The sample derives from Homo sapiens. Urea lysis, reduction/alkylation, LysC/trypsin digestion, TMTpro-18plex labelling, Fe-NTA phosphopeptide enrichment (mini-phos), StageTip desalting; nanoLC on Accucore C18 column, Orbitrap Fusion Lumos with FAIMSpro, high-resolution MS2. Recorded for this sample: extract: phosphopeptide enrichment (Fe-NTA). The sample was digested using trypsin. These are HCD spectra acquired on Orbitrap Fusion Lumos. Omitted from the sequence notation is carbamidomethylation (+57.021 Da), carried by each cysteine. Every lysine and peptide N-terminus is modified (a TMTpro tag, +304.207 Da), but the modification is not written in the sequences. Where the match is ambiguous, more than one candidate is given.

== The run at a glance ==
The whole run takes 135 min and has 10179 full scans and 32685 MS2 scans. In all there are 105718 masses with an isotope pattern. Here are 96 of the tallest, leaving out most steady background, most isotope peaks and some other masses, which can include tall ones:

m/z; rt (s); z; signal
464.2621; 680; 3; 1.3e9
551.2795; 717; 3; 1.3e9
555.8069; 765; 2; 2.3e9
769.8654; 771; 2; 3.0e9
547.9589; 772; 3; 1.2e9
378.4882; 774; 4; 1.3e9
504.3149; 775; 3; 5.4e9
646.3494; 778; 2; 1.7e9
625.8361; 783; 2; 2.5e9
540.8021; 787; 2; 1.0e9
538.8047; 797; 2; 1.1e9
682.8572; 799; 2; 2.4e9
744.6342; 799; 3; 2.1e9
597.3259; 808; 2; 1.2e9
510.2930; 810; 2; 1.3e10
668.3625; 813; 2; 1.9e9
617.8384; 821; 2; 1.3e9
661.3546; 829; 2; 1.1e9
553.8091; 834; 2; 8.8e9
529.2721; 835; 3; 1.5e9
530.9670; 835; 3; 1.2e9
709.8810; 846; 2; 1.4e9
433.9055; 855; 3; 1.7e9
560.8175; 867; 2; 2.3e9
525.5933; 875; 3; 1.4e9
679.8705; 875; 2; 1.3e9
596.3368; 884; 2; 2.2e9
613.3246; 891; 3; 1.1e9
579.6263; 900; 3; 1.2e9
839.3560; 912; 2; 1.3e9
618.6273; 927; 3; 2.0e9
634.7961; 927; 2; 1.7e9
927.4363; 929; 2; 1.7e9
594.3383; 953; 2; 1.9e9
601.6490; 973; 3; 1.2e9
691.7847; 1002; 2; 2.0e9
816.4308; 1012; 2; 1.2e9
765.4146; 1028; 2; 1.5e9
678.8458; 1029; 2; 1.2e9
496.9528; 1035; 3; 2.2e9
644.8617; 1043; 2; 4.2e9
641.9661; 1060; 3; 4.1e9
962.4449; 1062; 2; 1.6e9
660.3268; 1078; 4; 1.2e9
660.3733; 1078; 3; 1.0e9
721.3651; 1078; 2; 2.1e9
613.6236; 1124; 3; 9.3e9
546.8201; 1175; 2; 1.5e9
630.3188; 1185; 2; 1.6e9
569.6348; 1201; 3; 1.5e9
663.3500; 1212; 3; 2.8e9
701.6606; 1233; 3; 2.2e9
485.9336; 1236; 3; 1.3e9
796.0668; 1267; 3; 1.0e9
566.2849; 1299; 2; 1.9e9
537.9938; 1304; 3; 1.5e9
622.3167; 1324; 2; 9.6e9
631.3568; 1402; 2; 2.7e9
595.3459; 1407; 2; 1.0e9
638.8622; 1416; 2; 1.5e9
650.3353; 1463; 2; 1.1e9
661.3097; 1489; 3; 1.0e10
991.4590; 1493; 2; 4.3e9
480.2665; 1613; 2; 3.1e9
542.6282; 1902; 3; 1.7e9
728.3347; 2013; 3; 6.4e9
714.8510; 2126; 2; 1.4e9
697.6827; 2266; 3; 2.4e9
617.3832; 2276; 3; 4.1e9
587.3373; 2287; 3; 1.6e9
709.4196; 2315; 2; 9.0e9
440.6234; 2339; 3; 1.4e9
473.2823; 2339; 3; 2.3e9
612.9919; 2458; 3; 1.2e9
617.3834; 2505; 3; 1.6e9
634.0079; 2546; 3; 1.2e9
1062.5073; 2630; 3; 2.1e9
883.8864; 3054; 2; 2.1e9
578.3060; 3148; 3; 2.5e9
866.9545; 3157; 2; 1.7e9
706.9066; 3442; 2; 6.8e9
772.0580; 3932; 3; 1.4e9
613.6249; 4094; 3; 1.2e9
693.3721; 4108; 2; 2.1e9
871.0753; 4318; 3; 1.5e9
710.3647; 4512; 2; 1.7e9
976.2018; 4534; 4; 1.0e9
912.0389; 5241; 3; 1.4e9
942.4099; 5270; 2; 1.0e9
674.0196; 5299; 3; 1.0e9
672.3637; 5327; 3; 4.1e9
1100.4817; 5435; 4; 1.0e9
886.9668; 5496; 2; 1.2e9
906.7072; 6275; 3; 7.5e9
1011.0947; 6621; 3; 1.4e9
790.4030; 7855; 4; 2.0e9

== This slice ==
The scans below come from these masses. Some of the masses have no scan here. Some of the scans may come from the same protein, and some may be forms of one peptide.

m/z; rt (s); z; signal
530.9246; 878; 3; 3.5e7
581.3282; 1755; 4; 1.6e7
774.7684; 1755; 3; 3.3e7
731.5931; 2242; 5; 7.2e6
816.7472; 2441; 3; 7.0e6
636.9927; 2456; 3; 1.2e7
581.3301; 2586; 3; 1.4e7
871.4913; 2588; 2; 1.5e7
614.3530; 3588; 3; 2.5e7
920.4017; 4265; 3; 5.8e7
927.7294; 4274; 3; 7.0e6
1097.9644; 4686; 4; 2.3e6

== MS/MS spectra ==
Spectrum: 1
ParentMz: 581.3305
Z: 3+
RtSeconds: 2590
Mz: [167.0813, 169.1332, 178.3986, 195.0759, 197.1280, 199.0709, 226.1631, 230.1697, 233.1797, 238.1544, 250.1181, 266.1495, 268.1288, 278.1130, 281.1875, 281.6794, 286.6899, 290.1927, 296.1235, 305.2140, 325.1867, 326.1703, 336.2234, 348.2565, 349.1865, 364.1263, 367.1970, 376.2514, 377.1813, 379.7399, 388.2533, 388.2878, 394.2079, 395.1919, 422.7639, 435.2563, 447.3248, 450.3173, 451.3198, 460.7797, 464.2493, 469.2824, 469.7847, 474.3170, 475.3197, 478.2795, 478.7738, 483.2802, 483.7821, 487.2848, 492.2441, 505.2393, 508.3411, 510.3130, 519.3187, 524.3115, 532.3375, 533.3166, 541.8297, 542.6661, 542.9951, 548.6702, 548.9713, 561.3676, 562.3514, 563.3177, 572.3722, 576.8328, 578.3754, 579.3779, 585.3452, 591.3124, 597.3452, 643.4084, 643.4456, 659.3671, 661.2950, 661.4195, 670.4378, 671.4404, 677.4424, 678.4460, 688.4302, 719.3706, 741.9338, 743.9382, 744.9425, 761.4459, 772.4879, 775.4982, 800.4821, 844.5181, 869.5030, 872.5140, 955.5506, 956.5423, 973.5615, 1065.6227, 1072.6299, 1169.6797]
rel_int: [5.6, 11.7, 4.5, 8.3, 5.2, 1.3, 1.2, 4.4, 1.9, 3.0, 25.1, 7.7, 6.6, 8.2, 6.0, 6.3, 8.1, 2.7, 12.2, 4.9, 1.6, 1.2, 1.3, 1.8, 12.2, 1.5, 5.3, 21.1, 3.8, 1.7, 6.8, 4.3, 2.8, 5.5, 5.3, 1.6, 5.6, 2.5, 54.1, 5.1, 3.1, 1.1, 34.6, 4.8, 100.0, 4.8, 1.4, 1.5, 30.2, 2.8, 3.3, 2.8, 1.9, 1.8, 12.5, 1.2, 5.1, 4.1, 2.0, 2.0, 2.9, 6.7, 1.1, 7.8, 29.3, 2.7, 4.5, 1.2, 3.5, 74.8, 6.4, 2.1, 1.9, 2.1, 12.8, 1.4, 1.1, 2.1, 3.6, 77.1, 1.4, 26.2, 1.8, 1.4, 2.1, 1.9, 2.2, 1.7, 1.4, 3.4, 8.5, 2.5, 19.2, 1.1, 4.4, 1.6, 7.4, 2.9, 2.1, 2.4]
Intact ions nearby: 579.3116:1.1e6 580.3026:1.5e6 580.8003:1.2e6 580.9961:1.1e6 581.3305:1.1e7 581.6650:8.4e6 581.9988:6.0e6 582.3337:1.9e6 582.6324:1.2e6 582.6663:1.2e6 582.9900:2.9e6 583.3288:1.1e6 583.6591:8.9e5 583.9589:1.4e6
Annotation: [(451.3198, "y1 +K"), (226.1631, "y1++"), (579.3779, "y2 +Q"), (290.1927, "y2++"), (678.4460, "y3 +V"), (775.4982, "y4 +P"), (388.2533, "y4++"), (376.2514, "b1 +A"), (475.3197, "b2 +V"), (572.3722, "b3 +P"), (671.4404, "b4 +V"), (800.4821, "b5 +E"), (561.3676, "y2-H2O"), (562.3514, "y2-NH3"), (281.6794, "y2-NH3++"), (661.4195, "y3-NH3"), (379.7399, "y4-NH3++"), (844.5181, "y5-H3PO4"), (422.7639, "y5-H3PO4++"), (973.5615, "y6-H3PO4"), (487.2848, "y6-H3PO4++"), (1072.6299, "y7-H3PO4"), (1169.6797, "y8-H3PO4"), (585.3452, "y8-H3PO4++"), (869.5030, "b6-H3PO4"), (1065.6227, "b8-H3PO4"), (348.2565, "a1"), (447.3248, "a2"), (643.4456, "a4"), (772.4879, "a5"), (548.6702, "precursor-H3PO4+++"), (169.1332, "internal-VP-CO"), (197.1280, "internal-VP"), (325.1867, "internal-PVQ"), (326.1703, "internal-PVE"), (364.1263, "internal-S[+79.9663]PV"), (305.2140, "whole tag")]
Putative IDs:
* AVPVES[+79.9663]PVQK - 99%
Source protein: Adenosine 3'-phospho 5'-phosphosulfate transporter 1 (SLC35B2, Q8TB61)

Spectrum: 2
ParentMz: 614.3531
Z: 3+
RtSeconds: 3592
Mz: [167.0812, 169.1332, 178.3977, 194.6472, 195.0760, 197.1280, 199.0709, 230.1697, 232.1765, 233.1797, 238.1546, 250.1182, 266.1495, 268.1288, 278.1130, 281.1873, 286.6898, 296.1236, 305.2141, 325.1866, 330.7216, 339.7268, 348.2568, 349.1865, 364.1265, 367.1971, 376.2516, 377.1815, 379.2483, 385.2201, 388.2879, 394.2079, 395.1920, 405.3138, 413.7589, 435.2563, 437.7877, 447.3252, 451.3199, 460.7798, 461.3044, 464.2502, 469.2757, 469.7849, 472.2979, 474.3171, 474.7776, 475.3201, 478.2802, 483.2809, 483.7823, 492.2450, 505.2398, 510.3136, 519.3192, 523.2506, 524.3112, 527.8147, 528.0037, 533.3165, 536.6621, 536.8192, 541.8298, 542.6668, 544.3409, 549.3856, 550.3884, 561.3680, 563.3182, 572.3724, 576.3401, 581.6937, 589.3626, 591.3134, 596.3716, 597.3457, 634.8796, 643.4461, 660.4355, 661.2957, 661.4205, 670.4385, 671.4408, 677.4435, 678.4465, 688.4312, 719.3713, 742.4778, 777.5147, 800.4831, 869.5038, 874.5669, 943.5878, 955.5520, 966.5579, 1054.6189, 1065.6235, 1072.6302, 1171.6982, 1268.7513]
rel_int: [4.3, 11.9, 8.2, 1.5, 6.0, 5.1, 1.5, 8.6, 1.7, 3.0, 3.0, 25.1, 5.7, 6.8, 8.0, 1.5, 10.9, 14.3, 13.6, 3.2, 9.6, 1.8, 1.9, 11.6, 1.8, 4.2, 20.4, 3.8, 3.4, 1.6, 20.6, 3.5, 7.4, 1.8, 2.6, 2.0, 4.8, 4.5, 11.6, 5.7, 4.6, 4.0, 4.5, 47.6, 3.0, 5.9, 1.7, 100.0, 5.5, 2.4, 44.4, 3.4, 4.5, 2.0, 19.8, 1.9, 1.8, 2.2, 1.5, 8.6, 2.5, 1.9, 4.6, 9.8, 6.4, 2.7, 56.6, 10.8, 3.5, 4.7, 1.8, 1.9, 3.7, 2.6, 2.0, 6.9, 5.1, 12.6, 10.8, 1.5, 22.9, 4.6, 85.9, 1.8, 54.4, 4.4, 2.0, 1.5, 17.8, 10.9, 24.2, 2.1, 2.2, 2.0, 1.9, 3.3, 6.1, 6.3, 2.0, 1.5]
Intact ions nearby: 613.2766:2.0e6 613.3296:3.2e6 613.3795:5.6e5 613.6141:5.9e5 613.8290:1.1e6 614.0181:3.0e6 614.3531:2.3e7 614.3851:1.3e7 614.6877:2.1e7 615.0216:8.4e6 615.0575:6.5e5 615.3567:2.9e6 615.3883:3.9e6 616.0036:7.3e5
Compared with scan 1, this peptide measures about 99.07 Da heavier. Shared peaks include scan 1's b1, b2, b3, b4 and b5. Moved by the same mass, divided by the ion's charge: scan 1's y1 to 550.3884 (y2 here), y2 to 678.4465 (y3 here), y2++ to 339.7268 (y3++ here), y3 to 777.5147 (y4 here), y4 to 874.5669 (y5 here).
Annotation: [(550.3884, "y2 +KV"), (678.4465, "y3 +Q"), (339.7268, "y3++"), (777.5147, "y4 +V"), (874.5669, "y5 +P"), (437.7877, "y5++"), (376.2516, "b1 +A"), (475.3201, "b2 +V"), (572.3724, "b3 +P"), (671.4408, "b4 +V"), (800.4831, "b5 +E"), (660.4355, "y3-H2O"), (661.4205, "y3-NH3"), (943.5878, "y6-H3PO4"), (472.2979, "y6-H3PO4++"), (1072.6302, "y7-H3PO4"), (536.8192, "y7-H3PO4++"), (1171.6982, "y8-H3PO4"), (1268.7513, "y9-H3PO4"), (634.8796, "y9-H3PO4++"), (869.5038, "b6-H3PO4"), (966.5579, "b7-H3PO4"), (1065.6235, "b8-H3PO4"), (348.2568, "a1"), (447.3252, "a2"), (643.4461, "a4"), (581.6937, "precursor-H3PO4+++"), (169.1332, "internal-VP-CO"), (197.1280, "internal-VP"), (325.1866, "internal-PVQ"), (364.1265, "internal-S[+79.9663]PV"), (561.3680, "internal-QK"), (305.2141, "whole tag")]
Putative IDs:
* AVPVES[+79.9663]PVQKV - 99%
Source protein: Adenosine 3'-phospho 5'-phosphosulfate transporter 1 (SLC35B2, Q8TB61)

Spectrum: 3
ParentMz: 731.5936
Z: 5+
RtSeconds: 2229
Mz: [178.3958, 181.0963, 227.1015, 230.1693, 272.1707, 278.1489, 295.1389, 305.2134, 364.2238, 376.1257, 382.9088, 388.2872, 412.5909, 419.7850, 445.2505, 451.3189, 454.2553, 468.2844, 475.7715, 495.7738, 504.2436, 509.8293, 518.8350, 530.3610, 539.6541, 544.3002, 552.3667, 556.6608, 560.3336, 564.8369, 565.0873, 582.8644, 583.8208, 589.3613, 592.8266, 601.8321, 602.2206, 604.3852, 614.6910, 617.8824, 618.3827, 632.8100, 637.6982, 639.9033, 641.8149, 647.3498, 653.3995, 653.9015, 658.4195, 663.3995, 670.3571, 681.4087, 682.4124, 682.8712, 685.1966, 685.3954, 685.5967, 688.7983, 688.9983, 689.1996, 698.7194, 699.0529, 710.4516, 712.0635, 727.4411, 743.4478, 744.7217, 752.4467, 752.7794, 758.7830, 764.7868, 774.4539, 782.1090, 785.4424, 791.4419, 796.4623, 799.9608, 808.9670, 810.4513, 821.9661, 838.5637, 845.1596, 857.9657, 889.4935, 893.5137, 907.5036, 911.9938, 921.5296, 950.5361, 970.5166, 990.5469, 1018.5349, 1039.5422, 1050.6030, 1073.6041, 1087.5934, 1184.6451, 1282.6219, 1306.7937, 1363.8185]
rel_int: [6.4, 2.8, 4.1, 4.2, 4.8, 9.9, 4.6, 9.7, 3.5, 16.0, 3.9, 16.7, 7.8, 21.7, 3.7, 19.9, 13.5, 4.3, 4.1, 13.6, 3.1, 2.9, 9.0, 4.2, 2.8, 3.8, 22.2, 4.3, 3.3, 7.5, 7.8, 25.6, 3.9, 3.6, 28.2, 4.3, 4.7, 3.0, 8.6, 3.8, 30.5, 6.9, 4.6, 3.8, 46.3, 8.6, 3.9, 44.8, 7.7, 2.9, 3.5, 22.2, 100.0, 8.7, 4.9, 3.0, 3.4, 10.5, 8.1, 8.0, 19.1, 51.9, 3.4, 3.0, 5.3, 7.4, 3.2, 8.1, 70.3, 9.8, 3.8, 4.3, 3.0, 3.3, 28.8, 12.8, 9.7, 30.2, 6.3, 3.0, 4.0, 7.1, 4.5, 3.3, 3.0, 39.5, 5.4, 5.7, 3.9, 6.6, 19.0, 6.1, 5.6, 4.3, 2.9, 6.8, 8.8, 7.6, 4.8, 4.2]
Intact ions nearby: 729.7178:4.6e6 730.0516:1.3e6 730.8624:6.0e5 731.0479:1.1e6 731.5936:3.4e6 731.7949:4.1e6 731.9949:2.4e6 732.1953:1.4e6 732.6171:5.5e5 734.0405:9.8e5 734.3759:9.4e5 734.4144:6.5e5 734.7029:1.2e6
Annotation: [(451.3189, "y1 +K"), (552.3667, "y2 +T"), (681.4087, "y3 +E"), (810.4513, "y4 +E"), (907.5036, "y5 +P"), (454.2553, "y5++"), (1282.6219, "y8 +PPT[+79.9663]"), (641.8149, "y8++"), (647.3498, "y11+++ +PQK"), (838.5637, "b2 +TK"), (419.7850, "b2++"), (518.8350, "b4++ +PT"), (582.8644, "b5++ +Q"), (618.3827, "b6++ +A"), (1306.7937, "b7 +A"), (653.9015, "b7++"), (1363.8185, "b8 +G"), (682.4124, "b8++"), (774.4539, "b10++ +PS"), (970.5166, "b13++ +S[+79.9663]PQ"), (791.4419, "b14+++ +K"), (663.3995, "y3-H2O"), (889.4935, "y5-H2O"), (445.2505, "y5-H2O++"), (990.5469, "y6-H3PO4"), (495.7738, "y6-H3PO4++"), (1087.5934, "y7-H3PO4"), (544.3002, "y7-H3PO4++"), (1184.6451, "y8-H3PO4"), (592.8266, "y8-H3PO4++"), (632.8100, "y8-H2O++"), (509.8293, "b4-H2O++"), (808.9670, "b11-H3PO4++"), (227.1015, "internal-PE"), (376.1257, "internal-PPT[+79.9663]"), (530.3610, "internal-KP"), (602.2206, "internal-PPT[+79.9663]PE"), (658.4195, "internal-PQK"), (305.2134, "whole tag")]
Putative IDs:
* TKPTQAAGPSS[+79.9663]PQKPPT[+79.9663]PEETK - 95%
Source protein: DNA repair protein XRCC1 (XRCC1, P18887)

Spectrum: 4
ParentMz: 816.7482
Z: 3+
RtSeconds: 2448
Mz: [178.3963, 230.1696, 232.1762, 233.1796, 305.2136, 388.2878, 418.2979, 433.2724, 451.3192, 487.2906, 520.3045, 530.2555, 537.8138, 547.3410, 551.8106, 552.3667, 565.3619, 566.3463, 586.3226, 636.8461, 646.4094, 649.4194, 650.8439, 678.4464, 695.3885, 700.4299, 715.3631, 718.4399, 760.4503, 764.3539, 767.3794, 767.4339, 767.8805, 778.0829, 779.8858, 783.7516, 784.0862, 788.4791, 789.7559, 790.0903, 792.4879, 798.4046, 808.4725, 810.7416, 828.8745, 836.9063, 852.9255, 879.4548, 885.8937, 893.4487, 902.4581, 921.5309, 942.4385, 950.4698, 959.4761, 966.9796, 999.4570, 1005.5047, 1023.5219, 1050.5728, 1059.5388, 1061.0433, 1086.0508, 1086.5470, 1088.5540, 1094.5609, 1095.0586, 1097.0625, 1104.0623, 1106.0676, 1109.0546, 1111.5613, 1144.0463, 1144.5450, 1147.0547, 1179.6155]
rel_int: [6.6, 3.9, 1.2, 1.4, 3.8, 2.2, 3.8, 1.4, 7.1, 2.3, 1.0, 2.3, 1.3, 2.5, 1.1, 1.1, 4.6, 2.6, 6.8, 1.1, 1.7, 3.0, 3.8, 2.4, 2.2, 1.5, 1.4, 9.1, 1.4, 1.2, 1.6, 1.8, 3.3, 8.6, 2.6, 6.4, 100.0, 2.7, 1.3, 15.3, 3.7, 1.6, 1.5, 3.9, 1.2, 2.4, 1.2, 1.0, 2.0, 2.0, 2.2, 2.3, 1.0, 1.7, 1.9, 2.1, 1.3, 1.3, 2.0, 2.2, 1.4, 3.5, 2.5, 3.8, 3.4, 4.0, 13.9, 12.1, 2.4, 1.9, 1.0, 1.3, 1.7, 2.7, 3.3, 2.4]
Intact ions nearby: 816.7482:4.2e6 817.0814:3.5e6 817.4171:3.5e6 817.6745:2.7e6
Annotation: [(451.3192, "y1 +K"), (565.3619, "y2 +N"), (678.4464, "y3 +L"), (792.4879, "y4 +N"), (921.5309, "y5 +E"), (1050.5728, "y6 +E"), (1179.6155, "y7 +E"), (418.2979, "b1 +L"), (547.3410, "b2 +E"), (646.4094, "b3 +V"), (760.4503, "b4 +N"), (487.2906, "b6++ +GR"), (551.8106, "b7++ +E"), (764.3539, "b10++ +S[+79.9663]EE"), (828.8745, "b11++ +E"), (885.8937, "b12++ +N"), (942.4385, "b13++ +L"), (999.4570, "b14++ +N"), (852.9255, "y12-H3PO4++"), (902.4581, "y13-H3PO4++"), (966.9796, "y14-H3PO4++"), (586.3226, "b8-H3PO4++"), (650.8439, "b9-H3PO4++"), (715.3631, "b10-H3PO4++"), (779.8858, "b11-H3PO4++"), (836.9063, "b12-H3PO4++"), (893.4487, "b13-H3PO4++"), (950.4698, "b14-H3PO4++"), (784.0862, "precursor-H3PO4+++"), (810.7416, "precursor-H2O+++"), (305.2136, "whole tag")]
Putative IDs:
* LEVNGRES[+79.9663]EEENLNK - 99%
Source protein: Double-stranded RNA-binding protein Staufen homolog 1 (STAU1, O95793)

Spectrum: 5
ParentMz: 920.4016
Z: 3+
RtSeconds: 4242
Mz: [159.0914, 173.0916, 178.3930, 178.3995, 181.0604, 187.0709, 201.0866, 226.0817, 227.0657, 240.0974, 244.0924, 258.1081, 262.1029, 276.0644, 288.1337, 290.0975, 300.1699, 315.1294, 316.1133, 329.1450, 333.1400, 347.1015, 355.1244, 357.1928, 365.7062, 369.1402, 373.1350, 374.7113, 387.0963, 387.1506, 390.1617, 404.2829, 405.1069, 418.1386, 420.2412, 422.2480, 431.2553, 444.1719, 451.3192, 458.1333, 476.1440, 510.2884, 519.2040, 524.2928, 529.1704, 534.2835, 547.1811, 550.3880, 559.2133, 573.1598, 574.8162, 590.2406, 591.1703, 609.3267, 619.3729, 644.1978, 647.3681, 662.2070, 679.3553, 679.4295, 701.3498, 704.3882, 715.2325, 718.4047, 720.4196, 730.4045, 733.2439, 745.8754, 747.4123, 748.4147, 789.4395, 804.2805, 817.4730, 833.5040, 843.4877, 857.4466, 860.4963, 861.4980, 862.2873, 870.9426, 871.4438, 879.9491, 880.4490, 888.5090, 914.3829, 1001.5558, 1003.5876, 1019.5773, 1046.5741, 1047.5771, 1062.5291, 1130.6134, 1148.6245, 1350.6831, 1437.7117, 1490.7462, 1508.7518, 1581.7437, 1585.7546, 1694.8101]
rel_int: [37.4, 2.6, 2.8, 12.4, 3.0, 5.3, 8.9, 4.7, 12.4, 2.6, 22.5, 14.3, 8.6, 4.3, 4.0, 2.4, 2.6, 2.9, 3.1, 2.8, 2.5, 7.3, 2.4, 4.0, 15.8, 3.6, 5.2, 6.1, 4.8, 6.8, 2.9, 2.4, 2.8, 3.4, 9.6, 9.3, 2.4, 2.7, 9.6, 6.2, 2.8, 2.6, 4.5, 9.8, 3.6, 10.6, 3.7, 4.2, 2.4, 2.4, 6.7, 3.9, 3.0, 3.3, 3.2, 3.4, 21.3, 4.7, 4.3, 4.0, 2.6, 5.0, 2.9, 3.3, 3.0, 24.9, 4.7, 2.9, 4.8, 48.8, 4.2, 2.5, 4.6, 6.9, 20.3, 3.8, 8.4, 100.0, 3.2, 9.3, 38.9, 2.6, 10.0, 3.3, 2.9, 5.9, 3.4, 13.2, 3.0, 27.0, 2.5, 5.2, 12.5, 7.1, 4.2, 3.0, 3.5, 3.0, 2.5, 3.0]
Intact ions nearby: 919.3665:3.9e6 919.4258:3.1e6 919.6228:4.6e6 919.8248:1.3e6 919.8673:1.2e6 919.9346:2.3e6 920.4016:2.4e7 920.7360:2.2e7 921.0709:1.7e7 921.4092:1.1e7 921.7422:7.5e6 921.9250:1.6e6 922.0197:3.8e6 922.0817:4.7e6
Annotation: [(262.1029, "y2 +EN"), (333.1400, "y3 +A"), (390.1617, "y4 +G"), (519.2040, "y5 +E"), (590.2406, "y6 +A"), (420.2412, "b1 +D"), (534.2835, "b2 +N"), (647.3681, "b3 +L"), (748.4147, "b4 +T"), (861.4980, "b5 +L"), (1047.5771, "b6 +W"), (1148.6245, "b7 +T"), (1350.6831, "b9 +SD"), (1437.7117, "b10 +S"), (1508.7518, "b11 +A"), (1694.8101, "b13 +GE"), (244.0924, "y2-H2O"), (315.1294, "y3-H2O"), (316.1133, "y3-NH3"), (373.1350, "y4-NH3"), (730.4045, "b4-H2O"), (843.4877, "b5-H2O"), (1130.6134, "b7-H2O"), (1490.7462, "b11-H2O"), (619.3729, "a3"), (720.4196, "a4"), (833.5040, "a5"), (1019.5773, "a6"), (173.0916, "internal-AE-CO"), (187.0709, "internal-GE"), (201.0866, "internal-AE"), (240.0974, "internal-AGE-H2O"), (258.1081, "internal-AGE"), (276.0644, "internal-CD"), (288.1337, "internal-WT"), (290.0975, "internal-SDS"), (300.1699, "internal-LW"), (329.1450, "internal-AAEG"), (347.1015, "internal-CDA"), (387.0963, "internal-ECD-H2O"), (387.1506, "internal-AGEE"), (405.1069, "internal-ECD"), (418.1386, "internal-CDAA"), (476.1440, "internal-GEEC"), (159.0914, "immonium W")]
Putative IDs:
* DNLTLWTSDSAGEECDAAEGAEN - 99%
Source protein: 14-3-3 protein theta (YWHAQ, P27348)

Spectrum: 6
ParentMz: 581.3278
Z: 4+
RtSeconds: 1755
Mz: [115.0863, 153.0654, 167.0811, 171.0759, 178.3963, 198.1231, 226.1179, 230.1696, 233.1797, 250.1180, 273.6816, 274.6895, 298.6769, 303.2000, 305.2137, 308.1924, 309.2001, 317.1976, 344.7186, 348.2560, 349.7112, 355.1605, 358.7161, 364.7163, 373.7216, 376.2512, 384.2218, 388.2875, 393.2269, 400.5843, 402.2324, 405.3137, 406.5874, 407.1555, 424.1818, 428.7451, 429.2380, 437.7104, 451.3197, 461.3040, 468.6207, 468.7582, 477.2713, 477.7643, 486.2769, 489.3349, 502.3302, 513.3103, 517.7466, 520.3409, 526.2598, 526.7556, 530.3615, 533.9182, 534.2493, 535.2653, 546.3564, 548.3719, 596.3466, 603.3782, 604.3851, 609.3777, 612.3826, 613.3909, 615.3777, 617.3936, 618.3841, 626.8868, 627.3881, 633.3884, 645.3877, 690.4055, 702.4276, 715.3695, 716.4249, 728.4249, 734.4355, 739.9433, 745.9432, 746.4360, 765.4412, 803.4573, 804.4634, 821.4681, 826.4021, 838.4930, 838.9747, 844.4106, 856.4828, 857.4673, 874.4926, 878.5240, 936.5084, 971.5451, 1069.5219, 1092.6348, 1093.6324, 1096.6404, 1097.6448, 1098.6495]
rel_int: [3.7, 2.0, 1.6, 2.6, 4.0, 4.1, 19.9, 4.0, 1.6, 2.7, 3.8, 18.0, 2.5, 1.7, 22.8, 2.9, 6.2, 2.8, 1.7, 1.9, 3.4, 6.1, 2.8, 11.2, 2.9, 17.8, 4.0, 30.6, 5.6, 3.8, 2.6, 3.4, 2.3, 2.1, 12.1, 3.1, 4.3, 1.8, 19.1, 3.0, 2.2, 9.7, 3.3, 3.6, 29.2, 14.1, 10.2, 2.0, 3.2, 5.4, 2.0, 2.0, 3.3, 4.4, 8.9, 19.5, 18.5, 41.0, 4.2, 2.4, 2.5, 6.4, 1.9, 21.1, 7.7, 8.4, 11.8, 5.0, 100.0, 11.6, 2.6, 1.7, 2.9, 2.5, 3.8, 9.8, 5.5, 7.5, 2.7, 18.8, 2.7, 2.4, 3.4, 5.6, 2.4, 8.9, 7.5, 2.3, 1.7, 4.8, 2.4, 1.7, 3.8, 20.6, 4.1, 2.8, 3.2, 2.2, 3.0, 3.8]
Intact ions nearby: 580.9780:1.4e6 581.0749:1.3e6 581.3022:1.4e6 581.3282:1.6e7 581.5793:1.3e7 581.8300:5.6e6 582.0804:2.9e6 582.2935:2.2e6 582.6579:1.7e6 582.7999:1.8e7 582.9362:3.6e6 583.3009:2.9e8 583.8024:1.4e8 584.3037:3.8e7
Annotation: [(451.3197, "y1 +K"), (548.3719, "y2 +P"), (274.6895, "y2++"), (715.3695, "y3 +S[+79.9663]"), (844.4106, "y4 +E"), (1069.5219, "y6 +PQ"), (535.2653, "y6++"), (376.2512, "b1 +A"), (489.3349, "b2 +I"), (546.3564, "b3 +G"), (633.3884, "b4 +S"), (734.4355, "b5 +T"), (821.4681, "b6 +S"), (627.3881, "b7++ +K"), (739.9433, "b9++ +PQ"), (804.4634, "b10++ +E"), (530.3615, "y2-H2O"), (617.3936, "y3-H3PO4"), (309.2001, "y3-H3PO4++"), (746.4360, "y4-H3PO4"), (826.4021, "y4-H2O"), (373.7216, "y4-H3PO4++"), (874.4926, "y5-H3PO4"), (971.5451, "y6-H3PO4"), (486.2769, "y6-H3PO4++"), (526.2598, "y6-H2O++"), (526.7556, "y6-NH3++"), (702.4276, "y7-H3PO4++"), (745.9432, "y8-H3PO4++"), (615.3777, "b4-H2O"), (716.4249, "b5-H2O"), (803.4573, "b6-H2O"), (618.3841, "b7-H2O++"), (838.9747, "b11-H3PO4++"), (348.2560, "a1"), (198.1231, "internal-PQ-CO"), (226.1179, "internal-PQ"), (355.1605, "internal-PQE"), (502.3302, "internal-SK-H2O"), (520.3409, "internal-SK"), (305.2137, "whole tag")]
Putative IDs:
* AIGSTSKPQES[+79.9663]PK - 99%
Source protein: DNA repair protein XRCC1 (XRCC1, P18887)

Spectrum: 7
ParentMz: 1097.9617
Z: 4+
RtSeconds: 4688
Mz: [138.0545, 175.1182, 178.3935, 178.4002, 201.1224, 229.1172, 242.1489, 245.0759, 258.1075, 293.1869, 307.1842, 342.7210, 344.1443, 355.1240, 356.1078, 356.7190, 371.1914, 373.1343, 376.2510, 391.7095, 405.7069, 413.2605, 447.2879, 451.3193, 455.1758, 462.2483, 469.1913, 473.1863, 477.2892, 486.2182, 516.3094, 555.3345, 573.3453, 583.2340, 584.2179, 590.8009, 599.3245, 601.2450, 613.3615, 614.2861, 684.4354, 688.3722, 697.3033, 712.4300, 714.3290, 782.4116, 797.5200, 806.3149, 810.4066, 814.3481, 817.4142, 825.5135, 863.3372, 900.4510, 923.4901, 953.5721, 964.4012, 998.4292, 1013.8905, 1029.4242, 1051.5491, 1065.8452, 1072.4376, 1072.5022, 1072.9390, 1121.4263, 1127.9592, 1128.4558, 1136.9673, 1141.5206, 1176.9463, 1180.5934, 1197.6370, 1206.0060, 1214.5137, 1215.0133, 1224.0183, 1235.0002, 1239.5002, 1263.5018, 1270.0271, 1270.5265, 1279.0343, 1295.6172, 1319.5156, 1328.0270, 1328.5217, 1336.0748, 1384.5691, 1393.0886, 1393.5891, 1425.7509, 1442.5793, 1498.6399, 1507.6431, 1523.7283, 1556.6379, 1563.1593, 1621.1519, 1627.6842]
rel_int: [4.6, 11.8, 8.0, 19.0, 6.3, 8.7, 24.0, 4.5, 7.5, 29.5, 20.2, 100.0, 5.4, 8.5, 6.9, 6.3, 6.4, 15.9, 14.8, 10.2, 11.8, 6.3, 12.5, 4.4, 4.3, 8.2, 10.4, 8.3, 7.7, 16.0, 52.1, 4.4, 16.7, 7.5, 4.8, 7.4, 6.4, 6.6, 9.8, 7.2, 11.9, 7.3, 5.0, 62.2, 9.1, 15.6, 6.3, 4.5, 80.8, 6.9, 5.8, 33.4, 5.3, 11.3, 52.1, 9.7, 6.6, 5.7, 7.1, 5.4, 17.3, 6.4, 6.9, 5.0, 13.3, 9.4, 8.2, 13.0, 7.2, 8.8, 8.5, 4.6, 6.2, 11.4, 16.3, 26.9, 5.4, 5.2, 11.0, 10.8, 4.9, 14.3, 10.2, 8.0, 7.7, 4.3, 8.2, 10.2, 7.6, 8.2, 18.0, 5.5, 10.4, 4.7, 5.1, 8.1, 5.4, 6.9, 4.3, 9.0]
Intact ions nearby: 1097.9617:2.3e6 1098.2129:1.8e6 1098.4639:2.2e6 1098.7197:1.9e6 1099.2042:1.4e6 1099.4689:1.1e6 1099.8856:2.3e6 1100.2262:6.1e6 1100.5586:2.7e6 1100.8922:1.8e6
Annotation: [(175.1182, "y1 +R"), (573.3453, "y4 +ELR"), (688.3722, "y5 +D"), (817.4142, "y6 +E"), (998.4292, "y7 +T[+79.9663]"), (376.2510, "b1 +A"), (447.2879, "b2 +A"), (614.2861, "b3 +S[+79.9663]"), (810.4066, "b5 +PV"), (923.4901, "b6 +L"), (1051.5491, "b7 +Q"), (1180.5934, "b8 +E"), (1295.6172, "b9 +D"), (1523.7283, "b11 +ID"), (555.3345, "y4-H2O"), (900.4510, "y7-H3PO4"), (1072.5022, "y9-H3PO4"), (1239.5002, "y10-H3PO4"), (806.3149, "y14-H3PO4++"), (863.3372, "y15-H3PO4++"), (1121.4263, "y20-H3PO4++"), (1235.0002, "y22-H3PO4++"), (1263.5018, "y23-H3PO4++"), (1328.0270, "y24-H3PO4++"), (1384.5691, "y25-H3PO4++"), (516.3094, "b3-H3PO4"), (613.3615, "b4-H3PO4"), (712.4300, "b5-H3PO4"), (825.5135, "b6-H3PO4"), (953.5721, "b7-H3PO4"), (1197.6370, "b9-H3PO4"), (1425.7509, "b11-H3PO4"), (782.4116, "a5"), (201.1224, "internal-DI-CO"), (229.1172, "internal-DI"), (242.1489, "internal-LQ"), (245.0759, "internal-ED"), (258.1075, "internal-QE"), (344.1443, "internal-DID"), (355.1240, "internal-QED-H2O"), (371.1914, "internal-LQE"), (373.1343, "internal-QED"), (473.1863, "internal-EDID"), (486.2182, "internal-LQED"), (1328.5217, "y24-H3PO4++ M+1")]
Putative IDs:
* AAS[+79.9663]PVLQEDIDIEGVQSEGQDNGAEDS[+79.9663]GDT[+79.9663]EDELRR - 99%
Source protein: DNA repair protein XRCC1 (XRCC1, P18887)

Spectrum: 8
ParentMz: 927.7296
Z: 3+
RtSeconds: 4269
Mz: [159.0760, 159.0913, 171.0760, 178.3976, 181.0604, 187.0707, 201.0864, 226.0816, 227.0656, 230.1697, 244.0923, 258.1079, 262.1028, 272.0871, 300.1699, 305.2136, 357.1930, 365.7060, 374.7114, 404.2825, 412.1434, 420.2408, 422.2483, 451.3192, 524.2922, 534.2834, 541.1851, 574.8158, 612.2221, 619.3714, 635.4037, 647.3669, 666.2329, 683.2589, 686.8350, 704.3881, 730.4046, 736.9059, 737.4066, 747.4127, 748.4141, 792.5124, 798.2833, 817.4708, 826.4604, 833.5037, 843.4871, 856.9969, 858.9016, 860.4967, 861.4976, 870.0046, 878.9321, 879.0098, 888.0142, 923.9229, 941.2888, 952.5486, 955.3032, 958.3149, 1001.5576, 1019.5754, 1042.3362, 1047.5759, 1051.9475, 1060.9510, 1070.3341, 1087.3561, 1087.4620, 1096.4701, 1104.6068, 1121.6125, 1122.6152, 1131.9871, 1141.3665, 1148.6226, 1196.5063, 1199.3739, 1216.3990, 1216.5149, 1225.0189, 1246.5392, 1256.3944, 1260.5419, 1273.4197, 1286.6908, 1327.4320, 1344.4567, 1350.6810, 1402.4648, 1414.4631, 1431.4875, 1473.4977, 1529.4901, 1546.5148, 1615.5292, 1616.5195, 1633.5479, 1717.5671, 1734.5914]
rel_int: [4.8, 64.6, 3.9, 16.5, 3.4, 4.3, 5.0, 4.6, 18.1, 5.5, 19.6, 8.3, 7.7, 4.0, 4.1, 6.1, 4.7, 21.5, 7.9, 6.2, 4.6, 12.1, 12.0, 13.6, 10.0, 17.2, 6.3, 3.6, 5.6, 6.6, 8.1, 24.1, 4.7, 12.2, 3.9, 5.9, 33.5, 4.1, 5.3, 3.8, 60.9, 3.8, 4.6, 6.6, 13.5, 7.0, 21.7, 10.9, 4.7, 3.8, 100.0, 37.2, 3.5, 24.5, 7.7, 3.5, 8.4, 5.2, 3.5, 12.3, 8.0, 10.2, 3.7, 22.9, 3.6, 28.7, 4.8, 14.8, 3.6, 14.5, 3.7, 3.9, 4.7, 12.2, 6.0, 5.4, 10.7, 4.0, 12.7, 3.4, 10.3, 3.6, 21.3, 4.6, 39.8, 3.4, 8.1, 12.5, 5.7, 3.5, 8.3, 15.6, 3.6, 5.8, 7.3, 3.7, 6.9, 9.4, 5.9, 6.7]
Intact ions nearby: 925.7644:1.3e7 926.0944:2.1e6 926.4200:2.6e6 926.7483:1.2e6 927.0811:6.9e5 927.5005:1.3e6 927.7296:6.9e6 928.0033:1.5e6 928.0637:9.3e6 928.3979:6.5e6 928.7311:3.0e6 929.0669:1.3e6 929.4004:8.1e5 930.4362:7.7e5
Annotation: -
Putative IDs: no confident match

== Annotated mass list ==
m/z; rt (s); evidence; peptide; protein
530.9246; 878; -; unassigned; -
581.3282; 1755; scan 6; AIGSTSKPQES[+79.9663]PK; XRCC1
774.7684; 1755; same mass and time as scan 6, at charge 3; AIGSTSKPQES[+79.9663]PK; XRCC1
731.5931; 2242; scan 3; TKPTQAAGPSS[+79.9663]PQKPPT[+79.9663]PEETK; XRCC1
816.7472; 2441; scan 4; LEVNGRES[+79.9663]EEENLNK; STAU1
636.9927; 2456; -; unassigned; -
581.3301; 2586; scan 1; AVPVES[+79.9663]PVQK; SLC35B2
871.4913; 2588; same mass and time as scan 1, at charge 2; AVPVES[+79.9663]PVQK; SLC35B2
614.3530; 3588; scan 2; AVPVES[+79.9663]PVQKV; SLC35B2
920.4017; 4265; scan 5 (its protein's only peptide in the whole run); DNLTLWTSDSAGEECDAAEGAEN; YWHAQ (rests on one peptide)
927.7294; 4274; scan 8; unassigned; -
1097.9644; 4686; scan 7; AAS[+79.9663]PVLQEDIDIEGVQSEGQDNGAEDS[+79.9663]GDT[+79.9663]EDELRR; XRCC1

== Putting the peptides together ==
- Scans 1 and 2: 2 peptides of Adenosine 3'-phospho 5'-phosphosulfate transporter 1 (SLC35B2, Q8TB61). These scans cover residues 422-432 of its 432 residues.
- Scans 3, 6 and 7: 3 peptides of DNA repair protein XRCC1 (XRCC1, P18887). These scans cover residues 231-243 and 437-494 of its 633 residues.